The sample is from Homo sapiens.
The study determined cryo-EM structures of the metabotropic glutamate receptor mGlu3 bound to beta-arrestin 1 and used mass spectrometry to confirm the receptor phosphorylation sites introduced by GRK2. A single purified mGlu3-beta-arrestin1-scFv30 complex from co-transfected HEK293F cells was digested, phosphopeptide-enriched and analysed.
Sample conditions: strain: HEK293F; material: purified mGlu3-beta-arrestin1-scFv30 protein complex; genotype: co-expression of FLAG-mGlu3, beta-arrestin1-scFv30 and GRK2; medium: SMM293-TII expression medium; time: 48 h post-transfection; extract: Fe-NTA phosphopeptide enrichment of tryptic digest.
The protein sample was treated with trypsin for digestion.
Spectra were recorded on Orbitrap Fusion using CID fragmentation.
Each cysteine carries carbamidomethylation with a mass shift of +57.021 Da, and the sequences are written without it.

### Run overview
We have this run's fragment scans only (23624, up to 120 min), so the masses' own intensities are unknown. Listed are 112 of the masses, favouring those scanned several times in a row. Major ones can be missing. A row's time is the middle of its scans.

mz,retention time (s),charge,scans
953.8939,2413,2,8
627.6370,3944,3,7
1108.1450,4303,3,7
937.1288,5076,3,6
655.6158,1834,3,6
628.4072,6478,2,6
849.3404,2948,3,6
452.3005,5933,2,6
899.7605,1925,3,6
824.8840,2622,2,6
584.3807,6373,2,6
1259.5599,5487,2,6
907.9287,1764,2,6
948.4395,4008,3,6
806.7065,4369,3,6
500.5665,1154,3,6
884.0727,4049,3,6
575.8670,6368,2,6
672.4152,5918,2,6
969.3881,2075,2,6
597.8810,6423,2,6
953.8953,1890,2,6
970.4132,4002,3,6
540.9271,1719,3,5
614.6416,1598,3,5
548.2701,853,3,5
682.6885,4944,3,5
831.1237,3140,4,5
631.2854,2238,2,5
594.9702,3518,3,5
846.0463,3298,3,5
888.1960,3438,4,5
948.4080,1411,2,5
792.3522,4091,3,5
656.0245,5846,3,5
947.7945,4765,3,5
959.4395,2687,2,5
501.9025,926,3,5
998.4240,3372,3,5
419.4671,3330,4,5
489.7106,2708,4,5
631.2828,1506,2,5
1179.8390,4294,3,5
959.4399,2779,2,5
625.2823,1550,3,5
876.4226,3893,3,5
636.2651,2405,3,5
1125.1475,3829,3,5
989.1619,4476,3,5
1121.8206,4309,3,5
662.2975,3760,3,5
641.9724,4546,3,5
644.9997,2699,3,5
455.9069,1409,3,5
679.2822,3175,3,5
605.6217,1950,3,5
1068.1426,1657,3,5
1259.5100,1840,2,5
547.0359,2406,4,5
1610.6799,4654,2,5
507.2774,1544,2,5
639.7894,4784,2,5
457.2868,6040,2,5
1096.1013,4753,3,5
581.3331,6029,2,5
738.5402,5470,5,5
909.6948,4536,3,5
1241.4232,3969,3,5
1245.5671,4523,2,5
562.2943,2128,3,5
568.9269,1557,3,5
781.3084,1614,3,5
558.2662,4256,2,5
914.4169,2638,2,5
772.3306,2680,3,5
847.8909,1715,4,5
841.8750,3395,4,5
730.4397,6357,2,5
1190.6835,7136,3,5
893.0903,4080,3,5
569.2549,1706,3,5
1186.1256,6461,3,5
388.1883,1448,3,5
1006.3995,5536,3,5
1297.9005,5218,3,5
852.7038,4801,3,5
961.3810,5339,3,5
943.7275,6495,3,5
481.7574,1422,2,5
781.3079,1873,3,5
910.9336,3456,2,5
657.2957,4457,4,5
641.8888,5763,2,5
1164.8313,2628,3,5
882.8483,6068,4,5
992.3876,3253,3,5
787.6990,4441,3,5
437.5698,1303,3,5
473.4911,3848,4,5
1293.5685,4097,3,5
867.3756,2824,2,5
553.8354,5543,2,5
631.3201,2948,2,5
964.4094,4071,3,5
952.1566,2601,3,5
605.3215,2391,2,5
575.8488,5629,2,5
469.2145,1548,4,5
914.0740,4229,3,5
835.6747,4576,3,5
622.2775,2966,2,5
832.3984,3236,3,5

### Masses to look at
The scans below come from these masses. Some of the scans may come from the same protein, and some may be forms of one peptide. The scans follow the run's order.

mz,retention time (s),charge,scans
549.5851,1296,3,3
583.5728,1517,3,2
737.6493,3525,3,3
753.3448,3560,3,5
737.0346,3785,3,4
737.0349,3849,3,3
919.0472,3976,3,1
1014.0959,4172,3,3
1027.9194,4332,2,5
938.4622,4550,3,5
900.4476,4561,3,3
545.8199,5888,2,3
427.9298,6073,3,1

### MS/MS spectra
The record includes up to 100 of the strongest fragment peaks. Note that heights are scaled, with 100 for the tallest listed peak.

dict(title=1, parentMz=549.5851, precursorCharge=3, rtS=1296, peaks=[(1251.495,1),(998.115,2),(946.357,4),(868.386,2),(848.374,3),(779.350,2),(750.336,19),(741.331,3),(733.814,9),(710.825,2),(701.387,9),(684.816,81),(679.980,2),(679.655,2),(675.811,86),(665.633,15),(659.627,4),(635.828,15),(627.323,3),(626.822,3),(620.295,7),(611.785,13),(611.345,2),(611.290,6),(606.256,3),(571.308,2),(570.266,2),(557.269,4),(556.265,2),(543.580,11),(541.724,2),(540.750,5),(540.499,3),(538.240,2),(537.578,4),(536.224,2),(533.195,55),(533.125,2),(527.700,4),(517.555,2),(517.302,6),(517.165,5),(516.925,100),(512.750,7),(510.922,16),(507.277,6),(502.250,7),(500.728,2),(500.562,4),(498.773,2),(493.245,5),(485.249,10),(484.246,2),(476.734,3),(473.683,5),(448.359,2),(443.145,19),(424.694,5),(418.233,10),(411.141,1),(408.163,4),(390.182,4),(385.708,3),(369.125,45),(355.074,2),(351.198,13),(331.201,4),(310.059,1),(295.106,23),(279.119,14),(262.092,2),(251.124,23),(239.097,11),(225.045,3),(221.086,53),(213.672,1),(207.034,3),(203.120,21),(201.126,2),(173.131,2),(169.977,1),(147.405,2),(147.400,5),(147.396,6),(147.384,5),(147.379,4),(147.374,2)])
Leading candidate: FMEQSRS[Phospho]PSVSPSK
Probability correct: 99%
Protein: Syndetin (VPS50, Q96JG6)
Ions assigned:
a(2): 251.124
b(2): 279.119
y(3): 331.201
y(7)(2+): 351.198
y(8)-H3PO4(2+): 385.708
b(6)(2+): 390.182
b(3): 408.163
internal SRS[Phospho]: 411.141
y(4): 418.233
b(7)-H3PO4(2+): 424.694
b(7)(2+): 473.683
y(13)(3+): 500.562
y(10)-H3PO4(2+): 507.277
y(9)(2+): 512.750
precursor-H3PO4(3+): 516.925
y(5): 517.302
b(4): 536.224
precursor-H2O(3+): 543.580
y(10)(2+): 556.265
y(11)-H3PO4(2+): 571.308
b(10)-H2O(2+): 606.256
y(11)-H2O(2+): 611.290
y(11)-NH3(2+): 611.785
y(11)(2+): 620.295
y(12)-H3PO4(2+): 635.828
y(12)-H2O(2+): 675.811
y(12)(2+): 684.816
y(7): 701.387
y(13)-H2O(2+): 741.331
y(13)(2+): 750.336
b(6): 779.350
b(7)-H3PO4: 848.374
y(8): 868.386
b(7): 946.357

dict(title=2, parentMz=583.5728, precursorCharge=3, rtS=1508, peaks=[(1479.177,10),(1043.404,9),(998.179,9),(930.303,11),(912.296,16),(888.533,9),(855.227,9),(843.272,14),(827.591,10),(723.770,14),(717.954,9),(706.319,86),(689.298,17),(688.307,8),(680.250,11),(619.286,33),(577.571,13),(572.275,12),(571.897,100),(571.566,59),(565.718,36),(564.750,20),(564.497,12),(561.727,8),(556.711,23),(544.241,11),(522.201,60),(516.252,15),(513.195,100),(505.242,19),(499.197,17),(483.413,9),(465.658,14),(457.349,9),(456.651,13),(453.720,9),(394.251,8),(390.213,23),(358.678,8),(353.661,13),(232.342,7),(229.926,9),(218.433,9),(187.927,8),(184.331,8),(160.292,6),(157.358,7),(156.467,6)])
Leading candidate: [Gln->pyro-Glu]-QHS[Phospho]PGSADSLSNDSQR
Probability correct: 75%
Lower-ranked matches: [Gln->pyro-Glu]-QHSPGS[Phospho]ADSLSNDSQR 15%
These differ only in where the modification sits.
Protein: Protein CBFA2T2 (CBFA2T2, O43439)
Ions assigned (best match):
y(6)(2+): 353.661
y(3): 390.213
y(8)(2+): 453.720
b(9)-H2O(2+): 456.651
b(9)(2+): 465.658
y(4): 505.242
b(10)-H2O(2+): 513.195
b(10)(2+): 522.201
b(11)-H2O(2+): 556.711
b(11)(2+): 565.718
precursor-H2O(3+): 577.571
y(5): 619.286
b(13)(2+): 680.250
y(6)-H2O: 688.307
y(6)-NH3: 689.298
y(6): 706.319
b(14)(2+): 723.770
b(8): 843.272
b(9)-H2O: 912.296
b(9): 930.303

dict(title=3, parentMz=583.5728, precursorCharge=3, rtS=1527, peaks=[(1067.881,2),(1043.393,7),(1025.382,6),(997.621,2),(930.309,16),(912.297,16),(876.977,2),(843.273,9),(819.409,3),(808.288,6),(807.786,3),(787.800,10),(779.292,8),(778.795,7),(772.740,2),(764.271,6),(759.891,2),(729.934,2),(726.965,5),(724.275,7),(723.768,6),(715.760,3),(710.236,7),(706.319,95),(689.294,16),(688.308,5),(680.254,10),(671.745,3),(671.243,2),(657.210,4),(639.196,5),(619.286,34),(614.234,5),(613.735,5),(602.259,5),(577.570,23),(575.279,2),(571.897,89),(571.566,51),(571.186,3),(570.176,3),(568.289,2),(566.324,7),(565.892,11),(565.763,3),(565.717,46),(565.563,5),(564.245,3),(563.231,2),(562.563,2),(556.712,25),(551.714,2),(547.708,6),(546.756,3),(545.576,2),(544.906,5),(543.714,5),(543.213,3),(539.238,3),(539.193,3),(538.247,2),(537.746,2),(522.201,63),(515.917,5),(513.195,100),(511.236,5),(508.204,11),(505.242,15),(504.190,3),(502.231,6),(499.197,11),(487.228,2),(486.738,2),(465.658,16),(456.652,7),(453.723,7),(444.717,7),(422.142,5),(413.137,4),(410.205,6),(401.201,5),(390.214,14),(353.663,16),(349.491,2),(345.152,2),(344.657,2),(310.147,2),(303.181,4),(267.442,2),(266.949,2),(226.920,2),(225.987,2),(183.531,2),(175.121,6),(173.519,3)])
Leading candidate: [Gln->pyro-Glu]-QHS[Phospho]PGSADSLSNDSQR
Probability correct: 98%
Protein: Protein CBFA2T2 (CBFA2T2, O43439)
Ions assigned:
y(1): 175.121
y(2): 303.181
y(5)(2+): 310.147
y(6)-H2O(2+): 344.657
y(6)-NH3(2+): 345.152
y(6)(2+): 353.663
y(3): 390.214
y(7)-H2O(2+): 401.201
y(7)(2+): 410.205
b(8)-H2O(2+): 413.137
b(8)(2+): 422.142
y(8)-H2O(2+): 444.717
y(8)(2+): 453.723
b(9)-H2O(2+): 456.652
b(9)(2+): 465.658
y(4)-H2O: 487.228
y(9)-H2O(2+): 502.231
y(4): 505.242
y(9)(2+): 511.236
b(10)-H2O(2+): 513.195
b(10)(2+): 522.201
y(10)-H2O(2+): 537.746
y(10)-NH3(2+): 538.247
y(10)(2+): 546.756
b(11)-H2O(2+): 556.712
b(11)(2+): 565.717
b(5): 570.176
precursor-H2O(3+): 577.570
y(5)-NH3: 602.259
b(12)-H2O(2+): 613.735
b(12)-H2O(2+) 13C: 614.234
y(5): 619.286
b(6)-H2O: 639.196
b(6): 657.210
b(13)-H2O(2+): 671.243
b(13)-NH3(2+): 671.745
b(13)(2+): 680.254
y(6)-H2O: 688.308
y(6)-NH3: 689.294
y(6): 706.319
b(7)-H2O: 710.236
b(14)(2+): 723.768
b(14)(2+) 13C: 724.275
b(15)-H2O(2+): 778.795
b(15)-NH3(2+): 779.292
b(15)(2+): 787.800
y(7): 819.409
b(8): 843.273
b(9)-H2O: 912.297
b(9): 930.309
b(10)-H2O: 1025.382
b(10): 1043.393

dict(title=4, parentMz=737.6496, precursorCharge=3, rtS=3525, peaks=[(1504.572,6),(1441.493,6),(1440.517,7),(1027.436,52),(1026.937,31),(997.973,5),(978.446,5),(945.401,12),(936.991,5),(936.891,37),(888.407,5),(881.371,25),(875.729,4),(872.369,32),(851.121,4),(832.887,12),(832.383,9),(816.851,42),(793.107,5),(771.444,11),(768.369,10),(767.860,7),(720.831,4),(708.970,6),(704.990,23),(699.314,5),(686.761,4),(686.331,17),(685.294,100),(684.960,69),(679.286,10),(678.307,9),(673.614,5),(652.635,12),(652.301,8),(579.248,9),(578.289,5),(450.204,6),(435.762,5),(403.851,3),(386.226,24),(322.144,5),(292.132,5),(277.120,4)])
Leading candidate: SAYQEYDS[Phospho]DSDVPEELKR
Probability correct: 45%
Lower-ranked matches: SAYQEYDSDS[Phospho]DVPEELKR 45%
These differ only in where the modification sits.
Protein: Syndetin (VPS50, Q96JG6)
Ions assigned (best match):
internal YQ: 292.132
b(3): 322.144
y(6)(2+): 386.226
y(7)(2+): 435.762
b(4): 450.204
b(5): 579.248
y(16)(3+): 684.960
y(16)(3+) 13C: 685.294
y(12)-H3PO4(2+): 686.331
precursor-H3PO4(3+): 704.990
y(13)-H3PO4(2+): 767.860
y(6): 771.444
y(13)(2+): 816.851
y(14)-H3PO4(2+): 832.383
y(14)-H3PO4(2+) 13C: 832.887
y(14)-H2O(2+): 872.369
y(14)(2+): 881.371
y(15)-NH3(2+): 936.891
y(15)(2+): 945.401
y(16)(2+): 1026.937
y(16)(2+) 13C: 1027.436

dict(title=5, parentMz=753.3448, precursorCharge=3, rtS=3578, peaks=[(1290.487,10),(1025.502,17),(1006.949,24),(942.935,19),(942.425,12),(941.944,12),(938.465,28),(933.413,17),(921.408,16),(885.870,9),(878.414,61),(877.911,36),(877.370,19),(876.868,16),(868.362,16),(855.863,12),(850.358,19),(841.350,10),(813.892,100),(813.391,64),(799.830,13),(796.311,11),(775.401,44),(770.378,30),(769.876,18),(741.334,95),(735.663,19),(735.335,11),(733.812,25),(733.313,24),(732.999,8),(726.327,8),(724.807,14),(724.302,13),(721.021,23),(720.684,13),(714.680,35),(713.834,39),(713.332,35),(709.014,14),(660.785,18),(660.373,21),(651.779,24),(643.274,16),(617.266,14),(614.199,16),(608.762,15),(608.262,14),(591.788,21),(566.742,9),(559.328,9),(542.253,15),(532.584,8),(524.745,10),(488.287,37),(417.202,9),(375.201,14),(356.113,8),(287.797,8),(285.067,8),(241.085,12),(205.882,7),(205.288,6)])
Leading candidate: DTTVISHS[Phospho]PNTSYDTALEAR
Probability correct: 65%
Lower-ranked matches: DTTVIS[Phospho]HSPNTSYDTALEAR 20%
These differ only in where the modification sits.
Protein: Angiomotin (AMOT, Q4VCS5)
Ions assigned (best match):
y(3): 375.201
b(4): 417.202
y(4): 488.287
y(5): 559.328
b(10)(2+): 566.742
b(11)-H2O(2+): 608.262
b(11)-H2O(2+) 13C: 608.762
b(11)(2+): 617.266
b(12)-H2O(2+): 651.779
y(6): 660.373
b(12)(2+): 660.785
precursor-H3PO4(3+): 720.684
precursor-H3PO4(3+) 13C: 721.021
b(13)-H2O(2+): 733.313
b(13)-H2O(2+) 13C: 733.812
y(7): 775.401
b(14)(2+): 799.830
b(15)-H2O(2+): 841.350
b(15)(2+): 850.358
y(15)-H2O(2+): 855.863
b(16)-H2O(2+): 876.868
b(16)-NH3(2+): 877.370
b(16)(2+): 885.870
y(16)(2+): 921.408
b(17)-H2O(2+): 933.413
y(8): 938.465
b(17)(2+): 942.425
b(18)(2+): 1006.949
y(9): 1025.502

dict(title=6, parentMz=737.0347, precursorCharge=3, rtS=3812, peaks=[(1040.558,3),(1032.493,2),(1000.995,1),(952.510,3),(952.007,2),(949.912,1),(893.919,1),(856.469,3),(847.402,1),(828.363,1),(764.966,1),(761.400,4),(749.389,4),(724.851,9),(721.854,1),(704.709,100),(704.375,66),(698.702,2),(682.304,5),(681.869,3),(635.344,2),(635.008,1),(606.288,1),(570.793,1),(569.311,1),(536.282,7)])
Leading candidate: AHPPVTSAPLS[Phospho]PPQPNDLYK
Probability correct: 90%
Protein: Angiomotin (AMOT, Q4VCS5)
Ions assigned:
y(9)(2+): 536.282
b(12)-H3PO4(2+): 569.311
y(10)-H3PO4(2+): 570.793
b(14)-H3PO4(2+): 681.869
precursor-H3PO4(3+): 704.375
precursor-H3PO4(3+) 13C: 704.709
b(14)-H2O(2+): 721.854
y(12)(2+): 724.851
y(6): 749.389
b(8): 761.400
b(17)(2+): 893.919
y(18)-H3PO4(2+): 952.007
y(18)-H3PO4(2+) 13C: 952.510
y(18)(2+): 1000.995
b(11)-H3PO4: 1040.558

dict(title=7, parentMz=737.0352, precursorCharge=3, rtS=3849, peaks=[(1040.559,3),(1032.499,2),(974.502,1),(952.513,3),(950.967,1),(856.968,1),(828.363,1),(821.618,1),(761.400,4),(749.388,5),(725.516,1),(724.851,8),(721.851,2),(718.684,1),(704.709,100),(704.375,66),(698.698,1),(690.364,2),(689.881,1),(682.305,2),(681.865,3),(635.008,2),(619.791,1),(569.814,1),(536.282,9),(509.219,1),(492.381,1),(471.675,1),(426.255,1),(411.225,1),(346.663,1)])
The same precursor as scan 6. Recurring here: that scan's b(8), y(6), y(9)(2+) and y(12)(2+).
Leading candidate: AHPPVTSAPLS[Phospho]PPQPNDLYK
Probability correct: 90%
Protein: Angiomotin (AMOT, Q4VCS5)
Ions assigned:
y(9)(2+): 536.282
b(14)-H3PO4(2+): 681.865
b(7): 690.364
precursor-H3PO4(3+): 704.375
precursor-H3PO4(3+) 13C: 704.709
b(14)-H2O(2+): 721.851
y(12)(2+): 724.851
y(6): 749.388
b(8): 761.400
y(8): 974.502
b(11)-H3PO4: 1040.559

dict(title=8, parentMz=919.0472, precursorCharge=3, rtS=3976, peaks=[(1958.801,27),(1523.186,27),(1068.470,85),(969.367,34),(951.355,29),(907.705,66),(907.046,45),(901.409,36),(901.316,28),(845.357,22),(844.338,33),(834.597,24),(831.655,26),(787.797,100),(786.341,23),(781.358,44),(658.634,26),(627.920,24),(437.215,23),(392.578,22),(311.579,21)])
Leading candidate: unknown

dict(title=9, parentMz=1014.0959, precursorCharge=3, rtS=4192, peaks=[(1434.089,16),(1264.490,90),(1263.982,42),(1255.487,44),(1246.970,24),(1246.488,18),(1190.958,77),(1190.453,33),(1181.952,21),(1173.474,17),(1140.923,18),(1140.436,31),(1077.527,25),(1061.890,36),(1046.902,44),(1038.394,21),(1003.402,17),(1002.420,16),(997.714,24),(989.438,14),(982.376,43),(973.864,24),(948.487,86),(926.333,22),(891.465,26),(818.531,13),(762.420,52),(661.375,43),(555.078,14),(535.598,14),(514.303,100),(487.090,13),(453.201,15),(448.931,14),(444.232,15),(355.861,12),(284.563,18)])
Leading candidate: ADDSREEEEENDDDNSLEGETFPLER
Probability correct: 90%
Protein: Striatin-interacting protein 1 (STRIP1, Q5VSL9)
Ions assigned:
y(4): 514.303
y(5): 661.375
y(6): 762.420
y(7): 891.465
y(8): 948.487
b(17)-NH3(2+): 973.864
b(17)(2+): 982.376
b(18)-NH3(2+): 1038.394
b(18)(2+): 1046.902
y(9): 1077.527
b(10): 1190.453
b(22)-NH3(2+): 1255.487
b(22)(2+): 1263.982
b(22)(2+) 13C: 1264.490

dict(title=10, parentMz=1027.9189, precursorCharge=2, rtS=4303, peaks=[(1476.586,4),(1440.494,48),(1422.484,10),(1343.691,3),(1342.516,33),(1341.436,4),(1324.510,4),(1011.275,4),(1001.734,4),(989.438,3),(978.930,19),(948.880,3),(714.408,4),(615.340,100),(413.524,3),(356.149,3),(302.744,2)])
Leading candidate: SAYQEYDSDS[Phospho]DVPEELK
Probability correct: 45%
Lower-ranked matches: SAYQEYDS[Phospho]DSDVPEELK 40%
These differ only in where the modification sits.
Protein: Syndetin (VPS50, Q96JG6)
Ions assigned (best match):
internal PEE: 356.149
y(5): 615.340
y(6): 714.408
y(15)(2+): 948.880
precursor-H3PO4(2+): 978.930
b(11): 1341.436
b(12)-H3PO4: 1342.516
b(12)-H2O: 1422.484
b(12): 1440.494
y(12): 1476.586

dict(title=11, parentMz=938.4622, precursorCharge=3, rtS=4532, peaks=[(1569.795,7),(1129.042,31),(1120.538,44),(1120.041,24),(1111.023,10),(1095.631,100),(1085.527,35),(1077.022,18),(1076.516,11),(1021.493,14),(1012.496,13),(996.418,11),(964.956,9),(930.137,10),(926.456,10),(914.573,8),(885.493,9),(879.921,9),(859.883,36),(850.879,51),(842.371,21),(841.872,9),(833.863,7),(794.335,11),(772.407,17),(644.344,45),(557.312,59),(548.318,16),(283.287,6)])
Leading candidate: NSQPHS[Phospho]PTSSLTSGGSLPLLQSPPSTR
Probability correct: 30%
Lower-ranked matches: NS[Phospho]QPHSPTSSLTSGGSLPLLQSPPSTR 10%
These differ only in where the modification sits.
Protein: Angiomotin (AMOT, Q4VCS5), if the peptide is right
Ions assigned (best match):
y(10)(2+): 548.318
y(5): 557.312
y(6): 644.344
y(7): 772.407
b(16)-H2O(2+): 794.335
b(17)-H2O(2+): 850.879
b(17)(2+): 859.883
y(8): 885.493
b(19)(2+): 964.956
b(20)-H2O(2+): 1012.496
b(20)(2+): 1021.493
b(21)-H2O(2+): 1076.516
b(21)-NH3(2+): 1077.022
b(21)(2+): 1085.527
y(10): 1095.631
b(22)-H2O(2+): 1120.041
b(22)-NH3(2+): 1120.538
b(22)(2+): 1129.042

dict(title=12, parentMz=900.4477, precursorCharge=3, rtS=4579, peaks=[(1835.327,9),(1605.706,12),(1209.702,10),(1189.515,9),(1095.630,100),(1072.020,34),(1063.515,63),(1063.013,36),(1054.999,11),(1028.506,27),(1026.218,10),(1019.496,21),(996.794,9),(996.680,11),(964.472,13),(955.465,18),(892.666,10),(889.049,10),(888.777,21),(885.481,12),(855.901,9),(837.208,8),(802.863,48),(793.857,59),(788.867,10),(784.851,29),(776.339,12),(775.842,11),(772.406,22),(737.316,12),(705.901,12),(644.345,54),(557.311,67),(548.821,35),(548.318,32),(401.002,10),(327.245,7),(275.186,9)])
Leading candidate: SQPHS[Phospho]PTSSLTSGGSLPLLQSPPSTR
Probability correct: 25%
Lower-ranked matches: S[Phospho]QPHSPTSSLTSGGSLPLLQSPPSTR 15%
These differ only in where the modification sits.
Protein: Angiomotin (AMOT, Q4VCS5), if the peptide is right
Ions assigned (best match):
y(10)(2+): 548.318
y(10)(2+) 13C: 548.821
y(5): 557.311
y(6): 644.345
b(15)-H2O(2+): 737.316
y(7): 772.406
b(16)-H2O(2+): 793.857
b(16)(2+): 802.863
b(19)-H2O(2+): 955.465
b(19)(2+): 964.472
b(20)-H2O(2+): 1019.496
b(20)(2+): 1028.506
b(21)-H2O(2+): 1063.013
b(21)-NH3(2+): 1063.515
b(21)(2+): 1072.020
y(10): 1095.630

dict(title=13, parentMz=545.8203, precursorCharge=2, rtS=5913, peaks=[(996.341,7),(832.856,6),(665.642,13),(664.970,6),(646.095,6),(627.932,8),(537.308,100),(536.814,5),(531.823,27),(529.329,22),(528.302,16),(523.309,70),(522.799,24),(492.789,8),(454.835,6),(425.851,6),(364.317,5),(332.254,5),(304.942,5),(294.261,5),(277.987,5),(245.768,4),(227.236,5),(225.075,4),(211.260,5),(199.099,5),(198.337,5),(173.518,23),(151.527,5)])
Leading candidate: not identified

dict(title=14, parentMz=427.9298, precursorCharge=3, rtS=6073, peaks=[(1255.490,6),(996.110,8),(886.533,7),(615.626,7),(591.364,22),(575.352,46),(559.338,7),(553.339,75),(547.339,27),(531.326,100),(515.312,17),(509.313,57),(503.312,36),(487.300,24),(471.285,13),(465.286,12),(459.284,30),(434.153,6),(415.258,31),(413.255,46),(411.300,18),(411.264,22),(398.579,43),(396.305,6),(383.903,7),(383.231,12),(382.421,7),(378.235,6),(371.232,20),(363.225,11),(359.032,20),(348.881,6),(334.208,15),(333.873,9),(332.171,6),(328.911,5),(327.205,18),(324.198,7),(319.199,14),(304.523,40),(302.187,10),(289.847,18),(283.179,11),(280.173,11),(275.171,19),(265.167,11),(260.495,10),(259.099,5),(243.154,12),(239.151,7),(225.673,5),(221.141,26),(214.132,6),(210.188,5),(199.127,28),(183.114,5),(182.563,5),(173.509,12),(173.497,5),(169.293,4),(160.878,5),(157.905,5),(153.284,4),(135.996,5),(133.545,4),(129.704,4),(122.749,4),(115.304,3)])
Leading candidate: no confident match

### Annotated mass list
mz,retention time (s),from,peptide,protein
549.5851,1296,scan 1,FMEQSRS[Phospho]PSVSPSK,VPS50
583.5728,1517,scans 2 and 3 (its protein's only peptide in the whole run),[Gln->pyro-Glu]-QHS[Phospho]PGSADSLSNDSQR,CBFA2T2 (rests on one peptide)
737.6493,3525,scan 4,SAYQEYDS[Phospho]DSDVPEELKR (site uncertain),VPS50
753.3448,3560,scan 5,DTTVISHS[Phospho]PNTSYDTALEAR (site uncertain),AMOT
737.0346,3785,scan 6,AHPPVTSAPLS[Phospho]PPQPNDLYK,AMOT
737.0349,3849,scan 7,AHPPVTSAPLS[Phospho]PPQPNDLYK,AMOT
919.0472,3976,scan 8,no label,-
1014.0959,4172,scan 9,ADDSREEEEENDDDNSLEGETFPLER,STRIP1
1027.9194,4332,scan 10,SAYQEYDSDS[Phospho]DVPEELK (site uncertain),VPS50
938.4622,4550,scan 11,NSQPHS[Phospho]PTSSLTSGGSLPLLQSPPSTR (only a guess),"AMOT, if the peptide is right"
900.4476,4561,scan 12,SQPHS[Phospho]PTSSLTSGGSLPLLQSPPSTR (only a guess),"AMOT, if the peptide is right"
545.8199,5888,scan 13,no label,-
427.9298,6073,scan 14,no label,-

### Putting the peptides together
- Scans 1, 4 and 10: 3 peptides of Syndetin (VPS50, Q96JG6). These scans cover residues 488-501 and 552-569 of its 964 residues.
- Scans 5, 6 and 7: 2 peptides of Angiomotin (AMOT, Q4VCS5). These scans cover residues 190-209 and 707-726 of its 1084 residues. Scans 11 and 12 may belong here too.